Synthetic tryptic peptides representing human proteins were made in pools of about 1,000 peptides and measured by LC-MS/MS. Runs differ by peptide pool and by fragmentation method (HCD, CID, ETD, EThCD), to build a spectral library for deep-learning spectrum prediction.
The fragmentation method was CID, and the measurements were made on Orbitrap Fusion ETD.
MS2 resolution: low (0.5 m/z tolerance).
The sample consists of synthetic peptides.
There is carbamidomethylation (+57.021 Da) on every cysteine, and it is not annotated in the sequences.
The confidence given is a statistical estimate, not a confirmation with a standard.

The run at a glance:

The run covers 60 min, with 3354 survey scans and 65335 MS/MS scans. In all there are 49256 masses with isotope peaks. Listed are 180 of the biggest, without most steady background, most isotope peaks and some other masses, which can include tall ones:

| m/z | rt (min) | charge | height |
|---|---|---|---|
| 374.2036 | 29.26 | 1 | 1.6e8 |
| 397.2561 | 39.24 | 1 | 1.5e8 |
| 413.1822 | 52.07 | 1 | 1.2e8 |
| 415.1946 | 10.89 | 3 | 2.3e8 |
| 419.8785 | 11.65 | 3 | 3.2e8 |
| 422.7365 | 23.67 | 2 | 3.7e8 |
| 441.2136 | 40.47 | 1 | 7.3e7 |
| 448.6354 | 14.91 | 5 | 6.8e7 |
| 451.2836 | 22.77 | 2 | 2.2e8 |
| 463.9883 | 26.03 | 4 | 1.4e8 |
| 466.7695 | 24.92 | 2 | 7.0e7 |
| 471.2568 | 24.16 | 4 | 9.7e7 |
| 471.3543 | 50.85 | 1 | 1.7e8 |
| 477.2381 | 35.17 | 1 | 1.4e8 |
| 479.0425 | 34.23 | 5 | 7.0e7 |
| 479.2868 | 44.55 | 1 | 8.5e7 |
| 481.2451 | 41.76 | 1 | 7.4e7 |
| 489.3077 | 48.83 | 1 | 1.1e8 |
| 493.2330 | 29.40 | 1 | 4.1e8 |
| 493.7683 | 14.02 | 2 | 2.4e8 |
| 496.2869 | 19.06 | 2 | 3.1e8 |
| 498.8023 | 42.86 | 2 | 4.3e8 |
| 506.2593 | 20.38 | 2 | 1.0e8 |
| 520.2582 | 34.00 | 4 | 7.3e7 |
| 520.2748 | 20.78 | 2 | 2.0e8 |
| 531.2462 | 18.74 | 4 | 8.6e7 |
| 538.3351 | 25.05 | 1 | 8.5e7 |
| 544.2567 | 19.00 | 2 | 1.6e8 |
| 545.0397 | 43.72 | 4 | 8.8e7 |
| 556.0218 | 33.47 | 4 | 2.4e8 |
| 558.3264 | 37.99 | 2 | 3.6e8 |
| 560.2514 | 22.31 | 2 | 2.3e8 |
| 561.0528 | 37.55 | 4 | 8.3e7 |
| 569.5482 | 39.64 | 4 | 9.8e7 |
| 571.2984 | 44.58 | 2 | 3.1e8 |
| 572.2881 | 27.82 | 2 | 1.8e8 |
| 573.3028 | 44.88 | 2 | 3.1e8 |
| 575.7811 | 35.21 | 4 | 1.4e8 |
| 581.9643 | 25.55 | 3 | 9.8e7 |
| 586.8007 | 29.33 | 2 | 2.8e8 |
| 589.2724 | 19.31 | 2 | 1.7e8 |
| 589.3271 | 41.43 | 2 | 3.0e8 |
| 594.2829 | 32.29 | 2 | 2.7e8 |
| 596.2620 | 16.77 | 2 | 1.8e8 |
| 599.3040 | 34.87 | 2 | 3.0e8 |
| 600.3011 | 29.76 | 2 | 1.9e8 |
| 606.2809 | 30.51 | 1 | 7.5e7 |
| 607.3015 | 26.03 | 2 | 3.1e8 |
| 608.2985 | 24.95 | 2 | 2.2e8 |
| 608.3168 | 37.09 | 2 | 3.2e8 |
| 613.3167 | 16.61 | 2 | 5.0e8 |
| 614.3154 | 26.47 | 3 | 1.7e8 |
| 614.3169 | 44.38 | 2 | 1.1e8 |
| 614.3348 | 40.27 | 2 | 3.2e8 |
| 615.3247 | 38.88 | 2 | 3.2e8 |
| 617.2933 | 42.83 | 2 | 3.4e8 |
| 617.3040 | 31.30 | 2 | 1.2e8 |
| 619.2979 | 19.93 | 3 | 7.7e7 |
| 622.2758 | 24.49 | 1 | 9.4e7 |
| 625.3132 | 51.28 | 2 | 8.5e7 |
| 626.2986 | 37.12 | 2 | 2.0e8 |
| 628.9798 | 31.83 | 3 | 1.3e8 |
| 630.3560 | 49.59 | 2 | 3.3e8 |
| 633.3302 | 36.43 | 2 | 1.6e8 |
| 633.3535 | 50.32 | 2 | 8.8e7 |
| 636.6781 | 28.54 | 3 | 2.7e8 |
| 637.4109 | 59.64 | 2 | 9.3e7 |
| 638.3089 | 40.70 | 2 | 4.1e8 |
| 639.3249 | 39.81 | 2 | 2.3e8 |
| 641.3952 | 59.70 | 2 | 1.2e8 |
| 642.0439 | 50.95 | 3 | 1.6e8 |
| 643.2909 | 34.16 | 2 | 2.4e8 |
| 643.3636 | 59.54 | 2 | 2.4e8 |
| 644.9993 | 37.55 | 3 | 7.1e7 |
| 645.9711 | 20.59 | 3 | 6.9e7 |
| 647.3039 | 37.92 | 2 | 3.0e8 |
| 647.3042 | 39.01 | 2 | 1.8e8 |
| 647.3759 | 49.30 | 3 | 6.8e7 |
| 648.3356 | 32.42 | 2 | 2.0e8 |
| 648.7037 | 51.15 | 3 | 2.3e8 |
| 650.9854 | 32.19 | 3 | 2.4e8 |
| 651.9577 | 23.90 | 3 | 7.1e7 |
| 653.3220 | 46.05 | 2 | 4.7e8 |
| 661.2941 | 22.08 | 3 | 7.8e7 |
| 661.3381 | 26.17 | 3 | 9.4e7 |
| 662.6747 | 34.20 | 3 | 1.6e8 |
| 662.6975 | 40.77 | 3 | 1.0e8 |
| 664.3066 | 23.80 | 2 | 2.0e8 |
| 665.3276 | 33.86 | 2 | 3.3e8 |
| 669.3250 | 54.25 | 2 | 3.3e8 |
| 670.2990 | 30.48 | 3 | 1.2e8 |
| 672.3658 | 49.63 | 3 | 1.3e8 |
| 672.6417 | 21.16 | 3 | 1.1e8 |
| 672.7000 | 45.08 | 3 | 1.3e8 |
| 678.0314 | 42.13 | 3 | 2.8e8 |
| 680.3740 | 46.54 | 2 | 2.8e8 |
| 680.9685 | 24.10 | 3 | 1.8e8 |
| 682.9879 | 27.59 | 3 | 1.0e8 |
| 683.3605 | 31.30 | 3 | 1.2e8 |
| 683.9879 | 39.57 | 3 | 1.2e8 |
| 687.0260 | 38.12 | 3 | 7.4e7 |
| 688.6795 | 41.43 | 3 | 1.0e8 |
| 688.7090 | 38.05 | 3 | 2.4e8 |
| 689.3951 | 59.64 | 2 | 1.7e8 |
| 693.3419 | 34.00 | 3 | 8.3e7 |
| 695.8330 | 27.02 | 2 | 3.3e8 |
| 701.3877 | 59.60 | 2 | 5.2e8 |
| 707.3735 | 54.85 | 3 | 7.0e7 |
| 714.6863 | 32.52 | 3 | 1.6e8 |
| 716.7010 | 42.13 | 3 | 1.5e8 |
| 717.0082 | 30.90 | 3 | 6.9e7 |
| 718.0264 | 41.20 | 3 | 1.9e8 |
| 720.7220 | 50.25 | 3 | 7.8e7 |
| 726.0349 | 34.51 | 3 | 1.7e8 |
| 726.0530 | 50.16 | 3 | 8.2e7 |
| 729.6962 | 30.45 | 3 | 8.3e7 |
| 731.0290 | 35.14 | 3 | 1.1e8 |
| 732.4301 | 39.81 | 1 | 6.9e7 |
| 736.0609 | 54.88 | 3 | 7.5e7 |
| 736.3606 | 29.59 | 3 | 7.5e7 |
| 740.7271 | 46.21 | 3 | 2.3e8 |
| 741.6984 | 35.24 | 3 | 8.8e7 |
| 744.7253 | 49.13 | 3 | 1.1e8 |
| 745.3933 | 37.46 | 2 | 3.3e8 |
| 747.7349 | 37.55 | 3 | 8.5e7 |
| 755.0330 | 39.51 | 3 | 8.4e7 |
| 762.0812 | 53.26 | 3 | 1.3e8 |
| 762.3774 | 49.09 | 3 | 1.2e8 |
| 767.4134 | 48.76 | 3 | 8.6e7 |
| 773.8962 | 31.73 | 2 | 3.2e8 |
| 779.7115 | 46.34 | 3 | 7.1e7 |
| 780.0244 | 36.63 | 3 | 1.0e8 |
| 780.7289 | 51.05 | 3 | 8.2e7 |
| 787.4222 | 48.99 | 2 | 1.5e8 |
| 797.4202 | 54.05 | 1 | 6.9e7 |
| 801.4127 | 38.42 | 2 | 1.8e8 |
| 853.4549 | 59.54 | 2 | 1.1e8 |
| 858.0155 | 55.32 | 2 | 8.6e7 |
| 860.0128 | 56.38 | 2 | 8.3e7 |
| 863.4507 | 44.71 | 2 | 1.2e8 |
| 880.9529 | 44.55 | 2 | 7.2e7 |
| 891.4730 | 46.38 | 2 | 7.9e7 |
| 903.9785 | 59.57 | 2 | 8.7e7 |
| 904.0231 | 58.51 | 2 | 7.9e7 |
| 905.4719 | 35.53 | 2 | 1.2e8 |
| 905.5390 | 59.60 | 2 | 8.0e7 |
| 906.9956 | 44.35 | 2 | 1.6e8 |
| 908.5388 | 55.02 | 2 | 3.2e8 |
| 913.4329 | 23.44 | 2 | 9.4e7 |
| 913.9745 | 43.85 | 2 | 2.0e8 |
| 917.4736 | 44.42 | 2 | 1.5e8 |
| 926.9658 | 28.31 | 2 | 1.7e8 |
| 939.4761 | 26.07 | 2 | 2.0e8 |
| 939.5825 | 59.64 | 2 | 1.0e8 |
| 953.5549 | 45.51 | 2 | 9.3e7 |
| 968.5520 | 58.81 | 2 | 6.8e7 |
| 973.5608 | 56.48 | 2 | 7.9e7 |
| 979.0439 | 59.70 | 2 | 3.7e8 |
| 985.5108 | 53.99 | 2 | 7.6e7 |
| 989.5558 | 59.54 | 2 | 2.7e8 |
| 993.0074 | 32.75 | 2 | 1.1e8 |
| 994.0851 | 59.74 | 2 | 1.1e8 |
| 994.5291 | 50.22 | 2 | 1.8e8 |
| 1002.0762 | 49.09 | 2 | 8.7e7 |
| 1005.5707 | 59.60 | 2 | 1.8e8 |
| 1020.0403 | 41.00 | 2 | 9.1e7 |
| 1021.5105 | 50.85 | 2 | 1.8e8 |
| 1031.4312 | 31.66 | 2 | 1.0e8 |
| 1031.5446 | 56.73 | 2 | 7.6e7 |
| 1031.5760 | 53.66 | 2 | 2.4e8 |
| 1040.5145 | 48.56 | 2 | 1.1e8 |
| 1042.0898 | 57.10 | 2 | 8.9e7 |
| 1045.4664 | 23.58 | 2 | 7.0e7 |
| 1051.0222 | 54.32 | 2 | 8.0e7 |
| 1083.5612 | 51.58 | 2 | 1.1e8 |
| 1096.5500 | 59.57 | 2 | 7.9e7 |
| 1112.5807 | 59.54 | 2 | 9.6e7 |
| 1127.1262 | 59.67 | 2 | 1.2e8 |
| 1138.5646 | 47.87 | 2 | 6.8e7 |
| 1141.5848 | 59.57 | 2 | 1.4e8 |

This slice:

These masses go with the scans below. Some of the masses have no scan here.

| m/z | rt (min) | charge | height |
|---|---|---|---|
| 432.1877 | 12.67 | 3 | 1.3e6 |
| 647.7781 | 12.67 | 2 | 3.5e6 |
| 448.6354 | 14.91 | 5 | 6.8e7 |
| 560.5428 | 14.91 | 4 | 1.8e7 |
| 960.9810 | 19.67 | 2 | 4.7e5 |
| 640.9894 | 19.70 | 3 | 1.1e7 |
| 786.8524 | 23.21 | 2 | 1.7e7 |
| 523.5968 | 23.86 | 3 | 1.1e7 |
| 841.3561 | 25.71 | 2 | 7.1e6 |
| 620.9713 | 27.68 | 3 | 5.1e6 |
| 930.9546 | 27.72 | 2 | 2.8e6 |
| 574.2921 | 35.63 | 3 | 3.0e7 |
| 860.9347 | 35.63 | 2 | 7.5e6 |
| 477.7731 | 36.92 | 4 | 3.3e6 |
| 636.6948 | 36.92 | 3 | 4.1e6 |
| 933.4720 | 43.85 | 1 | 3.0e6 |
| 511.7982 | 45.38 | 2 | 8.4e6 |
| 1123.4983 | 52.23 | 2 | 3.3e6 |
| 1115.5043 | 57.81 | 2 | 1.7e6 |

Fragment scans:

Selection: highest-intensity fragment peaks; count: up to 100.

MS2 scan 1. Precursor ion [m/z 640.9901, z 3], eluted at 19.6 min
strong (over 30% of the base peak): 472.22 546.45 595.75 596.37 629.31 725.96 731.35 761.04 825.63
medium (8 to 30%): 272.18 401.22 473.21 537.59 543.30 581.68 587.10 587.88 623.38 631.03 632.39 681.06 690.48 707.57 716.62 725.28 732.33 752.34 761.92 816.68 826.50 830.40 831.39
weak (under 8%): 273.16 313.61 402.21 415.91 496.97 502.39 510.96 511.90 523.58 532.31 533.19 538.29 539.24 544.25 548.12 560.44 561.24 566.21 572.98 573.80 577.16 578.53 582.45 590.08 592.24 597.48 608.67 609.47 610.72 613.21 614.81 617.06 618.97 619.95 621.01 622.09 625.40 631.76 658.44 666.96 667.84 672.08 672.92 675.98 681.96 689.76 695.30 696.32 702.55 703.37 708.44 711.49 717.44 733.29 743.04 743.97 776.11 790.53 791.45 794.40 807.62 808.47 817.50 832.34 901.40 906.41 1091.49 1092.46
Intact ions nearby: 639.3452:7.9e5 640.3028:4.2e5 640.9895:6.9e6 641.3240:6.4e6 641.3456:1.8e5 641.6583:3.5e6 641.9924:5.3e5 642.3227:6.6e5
Likeliest peptide: VAHNQVAADNAVSTAAEPR
Assignment confidence: 0.99
Other candidates: -
Ions assigned: 272.18 [y2], 401.22 [y3], 472.22 [y4], 543.30 [y5], 731.35 [y7], 830.40 [y8], 901.40 [y9], 906.41 [b9], 1091.49 [b11], 546.45 [b11^2+], 595.75 [b12^2+], 725.28 [b15^2+], 761.04 [b16^2+], 825.63 [b17^2+], 632.39 [b6-NH3], 681.06 [b14-H2O^2+], 752.34 [b16-NH3^2+ or b16-H2O^2+], 402.21 [y3 isotope], 473.21 [y4 isotope], 544.25 [y5 isotope], 732.33 [y7 isotope], 831.39 [y8 isotope], 1092.46 [b11 isotope]

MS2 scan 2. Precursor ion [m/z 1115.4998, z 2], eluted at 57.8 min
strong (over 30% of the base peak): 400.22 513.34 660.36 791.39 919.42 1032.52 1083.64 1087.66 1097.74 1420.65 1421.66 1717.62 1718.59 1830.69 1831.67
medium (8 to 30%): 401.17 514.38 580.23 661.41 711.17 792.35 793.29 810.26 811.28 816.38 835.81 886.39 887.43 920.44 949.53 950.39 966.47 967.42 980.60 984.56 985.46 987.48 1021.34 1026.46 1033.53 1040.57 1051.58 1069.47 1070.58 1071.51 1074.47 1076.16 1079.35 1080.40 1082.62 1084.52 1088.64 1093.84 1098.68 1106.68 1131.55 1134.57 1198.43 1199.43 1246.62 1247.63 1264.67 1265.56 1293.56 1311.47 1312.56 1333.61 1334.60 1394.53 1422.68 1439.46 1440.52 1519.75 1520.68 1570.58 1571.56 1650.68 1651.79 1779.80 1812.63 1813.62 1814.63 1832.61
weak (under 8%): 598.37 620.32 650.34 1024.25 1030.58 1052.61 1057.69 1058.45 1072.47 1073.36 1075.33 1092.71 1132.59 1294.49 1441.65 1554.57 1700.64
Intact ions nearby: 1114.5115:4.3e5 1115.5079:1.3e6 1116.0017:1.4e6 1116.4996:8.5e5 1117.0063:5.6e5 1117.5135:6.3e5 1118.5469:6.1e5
Likeliest peptide: CCMQMVSSDVLQMFLPQR
Assignment confidence: 0.99
Other candidates: -
Ions assigned: 400.22 [y3], 513.34 [y4], 660.36 [y5], 791.39 [y6], 919.42 [y7], 1032.52 [y8], 1131.55 [y9], 1246.62 [y10], 1333.61 [y11], 1420.65 [y12], 1519.75 [y13], 1650.68 [y14], 580.23 [b4], 711.17 [b5], 810.26 [b6], 1198.43 [b10], 1311.47 [b11], 1439.46 [b12], 1570.58 [b13], 1717.62 [b14], 1830.69 [b15], 1293.56 [b11-H2O], 1700.64 [b14-NH3], 1812.63 [b15-H2O], 1813.62 [b15-NH3], 1106.68 [prec-H2O^2+], 401.17 [y3 isotope], 514.38 [y4 isotope], 661.41 [y5 isotope], 792.35 [y6 isotope], 811.28 [b6 isotope], 920.44 [y7 isotope], 1033.53 [y8 isotope], 1132.59 [y9 isotope], 1199.43 [b10 isotope], 1247.63 [y10 isotope], 1312.56 [b11 isotope], 1334.60 [y11 isotope], 1421.66 [y12 isotope], 1440.52 [b12 isotope], 1520.68 [y13 isotope], 1571.56 [b13 isotope], 1718.59 [b14 isotope], 1814.63 [b15-NH3 isotope]

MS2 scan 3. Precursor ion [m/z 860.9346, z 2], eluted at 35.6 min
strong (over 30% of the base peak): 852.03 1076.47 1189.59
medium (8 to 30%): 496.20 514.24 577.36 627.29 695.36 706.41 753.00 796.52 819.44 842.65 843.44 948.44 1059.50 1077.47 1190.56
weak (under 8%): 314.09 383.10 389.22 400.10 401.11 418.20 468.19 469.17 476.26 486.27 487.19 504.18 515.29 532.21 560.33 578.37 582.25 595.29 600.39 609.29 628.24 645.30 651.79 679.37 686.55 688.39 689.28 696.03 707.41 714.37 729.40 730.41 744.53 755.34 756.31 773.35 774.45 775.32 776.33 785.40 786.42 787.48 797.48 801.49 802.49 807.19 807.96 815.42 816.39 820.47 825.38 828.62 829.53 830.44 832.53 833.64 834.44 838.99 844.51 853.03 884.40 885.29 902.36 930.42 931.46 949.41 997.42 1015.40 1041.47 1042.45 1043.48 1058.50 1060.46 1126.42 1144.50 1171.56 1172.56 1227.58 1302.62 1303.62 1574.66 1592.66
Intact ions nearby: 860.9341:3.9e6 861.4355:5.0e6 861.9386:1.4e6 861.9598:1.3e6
Likeliest peptide: ESDSLIQELETSNKK
Assignment confidence: 0.99
Other candidates: -
Ions assigned: 389.22 [y3], 476.26 [y4], 577.36 [y5], 706.41 [y6], 819.44 [y7], 948.44 [y8], 1076.47 [y9], 1189.59 [y10], 595.29 [y10^2+], 1302.62 [y11], 695.36 [y12^2+], 753.00 [y13^2+], 796.52 [y14^2+], 532.21 [b5], 645.30 [b6], 773.35 [b7], 902.36 [b8], 1015.40 [b9], 1144.50 [b10], 1574.66 [b14], 560.33 [y5-NH3], 688.39 [y6-H2O], 801.49 [y7-H2O], 930.42 [y8-H2O], 1058.50 [y9-H2O], 1059.50 [y9-NH3], 1171.56 [y10-H2O], 314.09 [b3-H2O], 401.11 [b4-H2O], 514.24 [b5-H2O], 627.29 [b6-H2O], 755.34 [b7-H2O], 884.40 [b8-H2O], 997.42 [b9-H2O], 1126.42 [b10-H2O], 1227.58 [b11-H2O], 504.18 [a5], 852.03 [prec-H2O^2+], 515.29 [b5-H2O isotope], 578.37 [y5 isotope], 628.24 [b6-H2O isotope], 707.41 [y6 isotope], 820.47 [y7 isotope], 949.41 [y8 isotope], 1060.46 [y9-NH3 isotope], 1077.47 [y9 isotope], 1190.56 [y10 isotope], 1303.62 [y11 isotope]

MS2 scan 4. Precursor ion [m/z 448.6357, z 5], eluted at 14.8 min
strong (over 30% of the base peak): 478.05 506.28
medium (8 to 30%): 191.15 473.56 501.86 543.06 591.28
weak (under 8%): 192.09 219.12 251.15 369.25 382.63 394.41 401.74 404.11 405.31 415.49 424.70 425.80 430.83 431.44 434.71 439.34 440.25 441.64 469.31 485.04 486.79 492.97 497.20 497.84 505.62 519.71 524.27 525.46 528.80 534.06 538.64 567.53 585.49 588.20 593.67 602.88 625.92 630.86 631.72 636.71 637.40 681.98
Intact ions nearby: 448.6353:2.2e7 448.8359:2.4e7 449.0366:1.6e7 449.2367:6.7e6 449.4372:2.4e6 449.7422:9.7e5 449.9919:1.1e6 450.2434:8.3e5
Likeliest peptide: AFIHASHLQEHQRIHTGEK
Assignment confidence: 0.99
Other candidates: -
Ions assigned: 591.28 [y15^3+], 219.12 [b2], 439.34 [b8^2+], 191.15 [a2]

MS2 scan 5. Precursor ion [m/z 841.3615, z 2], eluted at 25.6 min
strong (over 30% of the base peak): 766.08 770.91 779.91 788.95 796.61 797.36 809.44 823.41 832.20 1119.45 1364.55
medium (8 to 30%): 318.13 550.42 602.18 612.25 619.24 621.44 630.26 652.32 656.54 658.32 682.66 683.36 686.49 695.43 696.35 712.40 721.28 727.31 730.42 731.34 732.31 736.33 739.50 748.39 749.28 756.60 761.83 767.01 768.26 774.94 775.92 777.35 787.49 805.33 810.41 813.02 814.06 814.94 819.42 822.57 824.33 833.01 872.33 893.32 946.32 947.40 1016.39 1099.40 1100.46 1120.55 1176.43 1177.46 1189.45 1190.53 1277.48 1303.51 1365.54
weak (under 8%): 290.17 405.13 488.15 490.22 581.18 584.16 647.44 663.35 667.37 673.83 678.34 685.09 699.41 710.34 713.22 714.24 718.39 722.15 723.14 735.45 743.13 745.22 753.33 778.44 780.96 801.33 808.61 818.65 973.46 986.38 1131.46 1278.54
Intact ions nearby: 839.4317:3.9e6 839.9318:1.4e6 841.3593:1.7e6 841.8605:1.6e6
Likeliest peptide: MWSTGPEARDGDSSVS
Assignment confidence: 0.99
Other candidates: -
Ions assigned: 893.32 [y9], 1119.45 [y11], 1176.43 [y12], 1277.48 [y13], 1364.55 [y14], 318.13 [b2], 405.13 [b3], 1016.39 [b9], 1131.46 [b10], 1303.51 [b12], 788.95 [b15^2+], 488.15 [b4-H2O], 290.17 [a2], 832.20 [prec-H2O^2+], 1120.55 [y11 isotope], 1177.46 [y12 isotope], 1278.54 [y13 isotope], 1365.54 [y14 isotope]

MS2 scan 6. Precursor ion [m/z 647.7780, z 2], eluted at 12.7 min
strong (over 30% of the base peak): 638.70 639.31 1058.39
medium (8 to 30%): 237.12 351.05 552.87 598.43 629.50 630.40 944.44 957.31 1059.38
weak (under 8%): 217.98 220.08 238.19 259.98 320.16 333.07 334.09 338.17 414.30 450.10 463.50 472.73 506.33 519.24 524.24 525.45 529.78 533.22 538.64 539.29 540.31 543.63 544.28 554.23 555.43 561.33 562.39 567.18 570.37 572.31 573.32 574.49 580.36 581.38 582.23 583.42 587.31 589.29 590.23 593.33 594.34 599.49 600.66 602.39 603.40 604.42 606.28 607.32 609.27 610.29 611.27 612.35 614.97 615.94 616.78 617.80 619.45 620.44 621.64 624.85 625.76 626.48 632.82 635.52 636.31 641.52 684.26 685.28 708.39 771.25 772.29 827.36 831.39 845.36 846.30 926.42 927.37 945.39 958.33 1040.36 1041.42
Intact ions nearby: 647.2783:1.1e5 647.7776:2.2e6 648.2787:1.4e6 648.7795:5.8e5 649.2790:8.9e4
Likeliest peptide: VHTGESPHVCGD
Assignment confidence: 0.99
Other candidates: -
Ions assigned: 351.05 [y3], 450.10 [y4], 587.31 [y5], 684.26 [y6], 771.25 [y7], 957.31 [y9], 1058.39 [y10], 598.43 [y11^2+], 237.12 [b2], 338.17 [b3], 524.24 [b5], 611.27 [b6], 845.36 [b8], 944.44 [b9], 552.87 [b10^2+], 1040.36 [y10-H2O], 593.33 [b6-H2O], 926.42 [b9-H2O], 638.70 [prec-H2O^2+], 685.28 [y6 isotope], 772.29 [y7 isotope], 846.30 [b8 isotope], 927.37 [b9-H2O isotope], 945.39 [b9 isotope], 958.33 [y9 isotope], 1041.42 [y10-H2O isotope], 1059.38 [y10 isotope]

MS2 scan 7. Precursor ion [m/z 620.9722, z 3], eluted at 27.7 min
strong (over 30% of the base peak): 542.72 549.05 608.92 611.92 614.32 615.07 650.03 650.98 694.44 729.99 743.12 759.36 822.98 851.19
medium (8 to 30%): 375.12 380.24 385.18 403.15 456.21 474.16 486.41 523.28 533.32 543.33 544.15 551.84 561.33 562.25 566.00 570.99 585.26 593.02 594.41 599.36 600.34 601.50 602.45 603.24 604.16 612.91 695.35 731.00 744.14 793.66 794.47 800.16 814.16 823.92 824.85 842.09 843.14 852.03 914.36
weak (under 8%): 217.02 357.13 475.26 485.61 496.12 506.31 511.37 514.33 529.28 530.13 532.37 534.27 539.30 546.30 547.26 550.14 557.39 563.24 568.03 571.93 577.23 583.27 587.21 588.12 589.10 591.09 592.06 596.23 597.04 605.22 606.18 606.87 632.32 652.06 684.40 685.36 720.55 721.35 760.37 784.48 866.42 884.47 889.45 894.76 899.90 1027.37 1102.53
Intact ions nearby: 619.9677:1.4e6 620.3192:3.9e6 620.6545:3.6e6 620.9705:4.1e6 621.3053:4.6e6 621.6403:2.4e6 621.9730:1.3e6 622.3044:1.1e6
Likeliest peptide: DTWASGIRSQPQGCLGK
Assignment confidence: 0.99
Other candidates: -
Ions assigned: 759.36 [y7], 380.24 [y7^2+], 566.00 [y10^2+], 694.44 [y13^2+], 729.99 [y14^2+], 822.98 [y15^2+], 549.05 [y15^3+], 217.02 [b2], 403.15 [b3], 474.16 [b4], 561.33 [b5], 1102.53 [b10], 551.84 [b10^2+], 385.18 [b3-H2O], 456.21 [b4-H2O], 542.72 [b10-H2O^2+], 375.12 [a3], 600.34 [b11^2+ or b6-H2O], 615.07 [prec-H2O^3+], 475.26 [b4 isotope], 760.37 [y7 isotope]

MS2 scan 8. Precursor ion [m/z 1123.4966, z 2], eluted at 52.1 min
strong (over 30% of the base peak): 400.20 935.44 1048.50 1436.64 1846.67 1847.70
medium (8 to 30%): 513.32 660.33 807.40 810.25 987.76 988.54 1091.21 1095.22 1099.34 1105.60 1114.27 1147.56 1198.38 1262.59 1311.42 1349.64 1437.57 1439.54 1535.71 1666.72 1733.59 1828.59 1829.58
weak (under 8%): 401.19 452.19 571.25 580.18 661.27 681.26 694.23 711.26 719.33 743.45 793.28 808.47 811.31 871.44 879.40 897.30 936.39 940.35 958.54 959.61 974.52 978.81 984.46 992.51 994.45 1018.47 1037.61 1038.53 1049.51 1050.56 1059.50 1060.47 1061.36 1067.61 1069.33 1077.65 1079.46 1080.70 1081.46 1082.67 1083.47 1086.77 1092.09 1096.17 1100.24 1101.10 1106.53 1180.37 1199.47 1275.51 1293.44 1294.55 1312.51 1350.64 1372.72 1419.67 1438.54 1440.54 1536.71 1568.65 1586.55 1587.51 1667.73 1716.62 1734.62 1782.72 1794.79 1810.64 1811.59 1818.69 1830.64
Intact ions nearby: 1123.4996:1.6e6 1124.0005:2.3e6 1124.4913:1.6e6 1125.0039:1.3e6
Compared with scan 2, the neutral mass is about 15.99 Da heavier. Shared peaks include that scan's b5, b6, b10, b11, b12, y3, y4 and y5. Moved by the same mass: scan 2's b13 to 1586.55, b14 to 1733.59, b15 to 1846.67, y6 to 807.40, y7 to 935.44.
Likeliest peptide: CCMQMVSSDVLQM[Oxidation]FLPQR
Assignment confidence: 0.99
Other candidates: -
Ions assigned: 400.20 [y3], 513.32 [y4], 660.33 [y5], 807.40 [y6], 935.44 [y7], 1048.50 [y8], 1147.56 [y9], 1262.59 [y10], 1349.64 [y11], 1436.64 [y12], 1535.71 [y13], 1666.72 [y14], 1794.79 [y15], 452.19 [b3], 580.18 [b4], 711.26 [b5], 810.25 [b6], 897.30 [b7], 1099.34 [b9], 1198.38 [b10], 1311.42 [b11], 1439.54 [b12], 1586.55 [b13], 1733.59 [b14], 1846.67 [b15], 1419.67 [y12-NH3], 694.23 [b5-NH3], 793.28 [b6-NH3], 879.40 [b7-H2O], 1180.37 [b10-H2O], 1293.44 [b11-H2O], 1716.62 [b14-NH3], 1828.59 [b15-H2O], 1818.69 [a15], 1114.27 [prec-H2O^2+], 401.19 [y3 isotope], 661.27 [y5 isotope], 808.47 [y6 isotope], 811.31 [b6 isotope], 936.39 [y7 isotope], 1049.51 [y8 isotope], 1100.24 [b9 isotope], 1199.47 [b10 isotope], 1312.51 [b11 isotope], 1350.64 [y11 isotope], 1437.57 [y12 isotope], 1440.54 [b12 isotope], 1536.71 [y13 isotope], 1587.51 [b13 isotope], 1667.73 [y14 isotope], 1734.62 [b14 isotope], 1829.58 [b15-H2O isotope], 1847.70 [b15 isotope]

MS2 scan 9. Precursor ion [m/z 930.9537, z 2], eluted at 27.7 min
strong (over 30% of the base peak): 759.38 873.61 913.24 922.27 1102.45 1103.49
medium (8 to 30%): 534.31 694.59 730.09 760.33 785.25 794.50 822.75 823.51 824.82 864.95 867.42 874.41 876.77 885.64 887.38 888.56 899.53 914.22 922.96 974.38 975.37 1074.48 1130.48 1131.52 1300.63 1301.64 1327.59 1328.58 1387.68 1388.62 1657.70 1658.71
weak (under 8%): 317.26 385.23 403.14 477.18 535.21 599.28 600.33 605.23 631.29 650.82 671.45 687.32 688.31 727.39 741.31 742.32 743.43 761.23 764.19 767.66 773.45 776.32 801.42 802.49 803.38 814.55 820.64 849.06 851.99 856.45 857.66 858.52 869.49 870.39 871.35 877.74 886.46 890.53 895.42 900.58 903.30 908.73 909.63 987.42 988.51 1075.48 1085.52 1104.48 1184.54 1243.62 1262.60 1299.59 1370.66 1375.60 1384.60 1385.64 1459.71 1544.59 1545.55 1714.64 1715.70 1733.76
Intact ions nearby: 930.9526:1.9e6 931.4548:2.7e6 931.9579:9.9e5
The same neutral mass as scan 7, at another charge and at about the same time. The peaks in common include that scan's b3, b10, y7, y13^2+, y14^2+ and y15^2+.
Likeliest peptide: DTWASGIRSQPQGCLGK
Assignment confidence: 0.99
Other candidates: -
Ions assigned: 317.26 [y3], 477.18 [y4], 534.31 [y5], 759.38 [y7], 1130.48 [y10], 1243.62 [y11], 1300.63 [y12], 650.82 [y12^2+], 1387.68 [y13], 694.59 [y13^2+], 730.09 [y14^2+], 822.75 [y15^2+], 873.61 [y16^2+], 403.14 [b3], 1102.45 [b10], 1327.59 [b12], 1384.60 [b13], 1544.59 [b14], 1657.70 [b15], 1714.64 [b16], 741.31 [y7-H2O], 1370.66 [y13-NH3], 385.23 [b3-H2O], 1085.52 [b10-NH3], 1074.48 [a10], 1299.59 [a12], 887.38 [y8 or b8], 974.38 [y9 or b9], 922.27 [prec-H2O^2+], 535.21 [y5 isotope], 760.33 [y7 isotope], 1103.49 [b10 isotope], 1131.52 [y10 isotope], 1301.64 [y12 isotope], 1328.58 [b12 isotope], 1385.64 [b13 isotope], 1388.62 [y13 isotope], 1545.55 [b14 isotope], 1658.71 [b15 isotope], 1715.70 [b16 isotope]

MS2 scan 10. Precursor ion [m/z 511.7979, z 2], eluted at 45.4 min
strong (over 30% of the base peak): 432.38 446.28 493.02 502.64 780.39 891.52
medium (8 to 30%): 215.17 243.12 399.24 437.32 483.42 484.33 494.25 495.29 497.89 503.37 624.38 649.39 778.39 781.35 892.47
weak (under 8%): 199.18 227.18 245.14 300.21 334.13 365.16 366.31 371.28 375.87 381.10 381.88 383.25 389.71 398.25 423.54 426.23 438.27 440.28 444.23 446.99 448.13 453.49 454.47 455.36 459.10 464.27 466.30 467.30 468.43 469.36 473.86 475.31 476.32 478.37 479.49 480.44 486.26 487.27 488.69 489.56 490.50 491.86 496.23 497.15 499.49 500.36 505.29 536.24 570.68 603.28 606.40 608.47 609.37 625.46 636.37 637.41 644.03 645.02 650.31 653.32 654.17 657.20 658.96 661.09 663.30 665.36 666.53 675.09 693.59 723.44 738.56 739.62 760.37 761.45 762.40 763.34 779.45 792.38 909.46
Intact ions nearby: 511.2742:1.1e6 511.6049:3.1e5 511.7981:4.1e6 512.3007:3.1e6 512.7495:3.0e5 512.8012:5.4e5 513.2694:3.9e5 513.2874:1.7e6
Likeliest peptide: LEGVEHLLL
Assignment confidence: 0.99
Other candidates: -
Ions assigned: 245.14 [y2], 495.29 [y4], 624.38 [y5], 723.44 [y6], 780.39 [y7], 909.46 [y8], 243.12 [b2], 300.21 [b3], 399.24 [b4], 665.36 [b6], 778.39 [b7], 891.52 [b8], 227.18 [y2-H2O], 606.40 [y5-H2O], 762.40 [y7-H2O], 760.37 [b7-H2O], 215.17 [a2], 446.28 [b8^2+ or y8-H2O^2+], 502.64 [prec-H2O^2+], 666.53 [b6 isotope], 761.45 [b7-H2O isotope], 763.34 [y7-H2O isotope], 779.45 [b7 isotope], 781.35 [y7 isotope], 892.47 [b8 isotope]

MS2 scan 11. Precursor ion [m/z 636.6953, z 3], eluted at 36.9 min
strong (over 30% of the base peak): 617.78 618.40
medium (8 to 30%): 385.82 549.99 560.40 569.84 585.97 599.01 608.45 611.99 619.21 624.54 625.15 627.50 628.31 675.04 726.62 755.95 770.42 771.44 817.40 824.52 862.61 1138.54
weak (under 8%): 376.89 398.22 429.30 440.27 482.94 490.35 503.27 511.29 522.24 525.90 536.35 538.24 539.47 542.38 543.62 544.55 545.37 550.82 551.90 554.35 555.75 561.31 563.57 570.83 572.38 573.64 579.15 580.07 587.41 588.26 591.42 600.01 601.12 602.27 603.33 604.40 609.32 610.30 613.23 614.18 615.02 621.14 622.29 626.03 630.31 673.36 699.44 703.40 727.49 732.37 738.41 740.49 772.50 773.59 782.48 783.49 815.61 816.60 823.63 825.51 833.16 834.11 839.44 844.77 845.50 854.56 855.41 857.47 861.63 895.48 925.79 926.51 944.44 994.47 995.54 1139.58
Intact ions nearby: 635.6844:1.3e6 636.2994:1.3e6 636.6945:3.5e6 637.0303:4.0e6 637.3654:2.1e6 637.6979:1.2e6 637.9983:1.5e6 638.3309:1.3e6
Likeliest peptide: IFHLKVPESSPIGSAIGR
Assignment confidence: 0.99
Other candidates: -
Ions assigned: 503.27 [y5], 560.40 [y6], 673.36 [y7], 770.42 [y8], 385.82 [y8^2+], 857.47 [y9], 944.44 [y10], 585.97 [y12^2+], 755.95 [y15^2+], 824.52 [y16^2+], 549.99 [y16^3+], 599.01 [y17^3+], 511.29 [b4], 738.41 [b6], 1138.54 [b10], 569.84 [b10^2+], 618.40 [b11^2+], 675.04 [b12^2+], 817.40 [b7-H2O], 561.31 [y6 isotope], 771.44 [y8 isotope], 1139.58 [b10 isotope]

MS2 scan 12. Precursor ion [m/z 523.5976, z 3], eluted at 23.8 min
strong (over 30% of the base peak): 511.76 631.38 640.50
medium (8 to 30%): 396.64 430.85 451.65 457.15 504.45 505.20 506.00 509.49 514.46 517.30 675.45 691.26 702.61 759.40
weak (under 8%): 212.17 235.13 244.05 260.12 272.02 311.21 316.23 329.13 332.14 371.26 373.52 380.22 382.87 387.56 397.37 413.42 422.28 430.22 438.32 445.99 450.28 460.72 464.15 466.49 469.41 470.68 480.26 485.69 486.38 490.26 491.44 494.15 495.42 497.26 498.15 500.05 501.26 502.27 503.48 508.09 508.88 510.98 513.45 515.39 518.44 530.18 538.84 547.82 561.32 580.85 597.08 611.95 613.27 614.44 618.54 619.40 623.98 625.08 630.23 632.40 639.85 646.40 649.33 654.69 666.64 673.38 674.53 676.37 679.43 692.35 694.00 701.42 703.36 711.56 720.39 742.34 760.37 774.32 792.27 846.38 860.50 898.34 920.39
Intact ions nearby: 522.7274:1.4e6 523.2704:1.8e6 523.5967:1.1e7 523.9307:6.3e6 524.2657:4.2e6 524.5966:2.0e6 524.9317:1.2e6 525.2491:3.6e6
Likeliest peptide: ECGKSFTQNSGLIK
Assignment confidence: 0.99
Other candidates: -
Ions assigned: 260.12 [y2], 430.22 [y4], 517.30 [y5], 631.38 [y6], 759.40 [y7], 860.50 [y8], 430.85 [y8^2+], 504.45 [y9^2+], 640.50 [y12^2+], 457.15 [b4-H2O], 691.26 [b6-H2O], 396.64 [b7-H2O^2+], 518.44 [y5 isotope], 632.40 [y6 isotope], 692.35 [b6-H2O isotope], 760.37 [y7 isotope]

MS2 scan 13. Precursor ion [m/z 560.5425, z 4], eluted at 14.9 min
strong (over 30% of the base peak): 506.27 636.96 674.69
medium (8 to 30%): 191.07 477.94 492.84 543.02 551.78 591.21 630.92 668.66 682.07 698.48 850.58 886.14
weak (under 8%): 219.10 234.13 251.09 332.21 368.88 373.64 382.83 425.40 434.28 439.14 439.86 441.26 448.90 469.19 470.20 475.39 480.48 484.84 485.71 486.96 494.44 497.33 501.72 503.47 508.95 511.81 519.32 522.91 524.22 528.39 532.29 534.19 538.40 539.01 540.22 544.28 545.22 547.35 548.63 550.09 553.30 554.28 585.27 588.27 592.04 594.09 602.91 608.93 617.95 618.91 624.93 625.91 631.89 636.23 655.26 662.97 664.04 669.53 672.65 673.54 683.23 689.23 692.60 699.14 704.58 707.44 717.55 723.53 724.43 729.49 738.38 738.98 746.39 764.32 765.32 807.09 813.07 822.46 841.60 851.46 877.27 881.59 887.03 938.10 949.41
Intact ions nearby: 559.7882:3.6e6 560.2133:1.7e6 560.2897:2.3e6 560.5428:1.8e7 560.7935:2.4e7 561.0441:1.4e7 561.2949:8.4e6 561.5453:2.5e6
Likeliest peptide: AFIHASHLQEHQRIHTGEK
Assignment confidence: 0.99
Other candidates: -
Ions assigned: 617.95 [y10^2+], 682.07 [y11^2+], 738.38 [y12^2+], 492.84 [y12^3+], 807.09 [y13^2+], 850.58 [y14^2+], 886.14 [y15^2+], 591.21 [y15^3+], 674.69 [y17^3+], 219.10 [b2], 469.19 [b4], 540.22 [b5], 764.32 [b7], 698.48 [b18^3+], 191.07 [a2], 765.32 [b7 isotope]

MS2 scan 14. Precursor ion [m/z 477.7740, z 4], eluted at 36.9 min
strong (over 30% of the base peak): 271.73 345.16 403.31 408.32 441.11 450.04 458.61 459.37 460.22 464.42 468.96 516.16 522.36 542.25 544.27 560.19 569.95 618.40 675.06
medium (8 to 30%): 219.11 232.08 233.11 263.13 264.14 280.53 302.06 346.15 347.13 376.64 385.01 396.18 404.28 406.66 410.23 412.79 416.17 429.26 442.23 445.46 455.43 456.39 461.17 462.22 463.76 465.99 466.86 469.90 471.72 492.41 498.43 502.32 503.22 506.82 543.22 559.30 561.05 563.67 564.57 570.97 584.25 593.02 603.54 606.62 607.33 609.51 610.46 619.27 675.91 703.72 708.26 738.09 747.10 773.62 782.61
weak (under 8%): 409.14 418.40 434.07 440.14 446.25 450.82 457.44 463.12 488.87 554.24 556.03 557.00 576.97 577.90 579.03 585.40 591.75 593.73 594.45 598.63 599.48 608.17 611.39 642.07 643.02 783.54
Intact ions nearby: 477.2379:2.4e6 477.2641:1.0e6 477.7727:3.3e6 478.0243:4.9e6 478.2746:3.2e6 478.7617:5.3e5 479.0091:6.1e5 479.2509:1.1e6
The same neutral mass as scan 11, at another charge and at about the same time. The peaks in common include scan 11's b10^2+, b11^2+, b12^2+ and y6.
Likeliest peptide: IFHLKVPESSPIGSAIGR
Assignment confidence: 0.99
Other candidates: -
Ions assigned: 232.08 [y2], 345.16 [y3], 416.17 [y4], 560.19 [y6], 429.26 [y9^2+], 569.95 [b10^2+], 618.40 [b11^2+], 675.06 [b12^2+], 782.61 [b15^2+], 747.10 [b14^2+ or y15-H2O^2+], 561.05 [y6 isotope]

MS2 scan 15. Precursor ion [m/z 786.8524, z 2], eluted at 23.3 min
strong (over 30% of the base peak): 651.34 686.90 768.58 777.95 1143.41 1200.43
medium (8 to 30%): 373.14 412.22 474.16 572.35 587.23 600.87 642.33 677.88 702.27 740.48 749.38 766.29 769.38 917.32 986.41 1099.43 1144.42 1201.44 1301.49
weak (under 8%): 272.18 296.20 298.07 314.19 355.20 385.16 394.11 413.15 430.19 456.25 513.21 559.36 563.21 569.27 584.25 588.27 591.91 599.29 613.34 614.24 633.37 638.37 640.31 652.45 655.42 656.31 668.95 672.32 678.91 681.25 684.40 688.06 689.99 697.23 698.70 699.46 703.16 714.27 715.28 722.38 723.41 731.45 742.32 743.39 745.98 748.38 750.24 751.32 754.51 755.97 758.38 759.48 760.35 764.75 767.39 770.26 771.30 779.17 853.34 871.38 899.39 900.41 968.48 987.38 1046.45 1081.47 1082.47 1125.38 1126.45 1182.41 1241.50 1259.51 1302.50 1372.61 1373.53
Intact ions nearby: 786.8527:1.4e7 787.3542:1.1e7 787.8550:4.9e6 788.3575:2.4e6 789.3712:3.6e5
Likeliest peptide: SLATGPEQSDICHTG
Assignment confidence: 0.99
Other candidates: -
Ions assigned: 314.19 [y3], 474.16 [y4], 587.23 [y5], 702.27 [y6], 917.32 [y8], 1046.45 [y9], 1143.41 [y10], 572.35 [y10^2+], 1200.43 [y11], 600.87 [y11^2+], 1301.49 [y12], 651.34 [y12^2+], 1372.61 [y13], 686.90 [y13^2+], 272.18 [b3], 373.14 [b4], 430.19 [b5], 656.31 [b7], 871.38 [b9], 986.41 [b10], 1099.43 [b11], 1259.51 [b12], 749.38 [b14^2+], 569.27 [y5-H2O], 771.30 [y7-H2O], 899.39 [y8-H2O], 1125.38 [y10-H2O], 1182.41 [y11-H2O], 642.33 [y12-H2O^2+], 677.88 [y13-H2O^2+], 355.20 [b4-H2O], 412.22 [b5-H2O], 766.29 [b8-H2O], 853.34 [b9-H2O], 968.48 [b10-H2O], 1081.47 [b11-H2O], 1241.50 [b12-H2O], 740.48 [b14-H2O^2+], 777.95 [prec-H2O^2+], 588.27 [y5 isotope], 703.16 [y6 isotope], 987.38 [b10 isotope], 1144.42 [y10 isotope], 1201.44 [y11 isotope], 1302.50 [y12 isotope], 1373.53 [y13 isotope]

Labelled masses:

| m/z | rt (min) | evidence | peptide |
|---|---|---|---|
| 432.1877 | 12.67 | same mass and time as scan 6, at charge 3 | VHTGESPHVCGD |
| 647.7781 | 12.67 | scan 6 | VHTGESPHVCGD |
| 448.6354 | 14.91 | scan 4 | AFIHASHLQEHQRIHTGEK |
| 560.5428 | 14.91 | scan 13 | AFIHASHLQEHQRIHTGEK |
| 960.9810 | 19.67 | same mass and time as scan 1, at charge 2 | VAHNQVAADNAVSTAAEPR |
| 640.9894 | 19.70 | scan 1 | VAHNQVAADNAVSTAAEPR |
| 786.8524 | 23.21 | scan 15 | SLATGPEQSDICHTG |
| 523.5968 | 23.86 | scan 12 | ECGKSFTQNSGLIK |
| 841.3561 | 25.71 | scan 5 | MWSTGPEARDGDSSVS |
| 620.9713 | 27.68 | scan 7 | DTWASGIRSQPQGCLGK |
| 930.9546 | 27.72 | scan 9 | DTWASGIRSQPQGCLGK |
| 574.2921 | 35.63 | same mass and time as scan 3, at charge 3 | ESDSLIQELETSNKK |
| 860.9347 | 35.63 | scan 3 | ESDSLIQELETSNKK |
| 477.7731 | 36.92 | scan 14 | IFHLKVPESSPIGSAIGR |
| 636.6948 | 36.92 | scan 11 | IFHLKVPESSPIGSAIGR |
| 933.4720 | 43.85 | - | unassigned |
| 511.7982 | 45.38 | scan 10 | LEGVEHLLL |
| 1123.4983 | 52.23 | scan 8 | CCMQMVSSDVLQM[Oxidation]FLPQR |
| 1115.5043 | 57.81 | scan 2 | CCMQMVSSDVLQMFLPQR |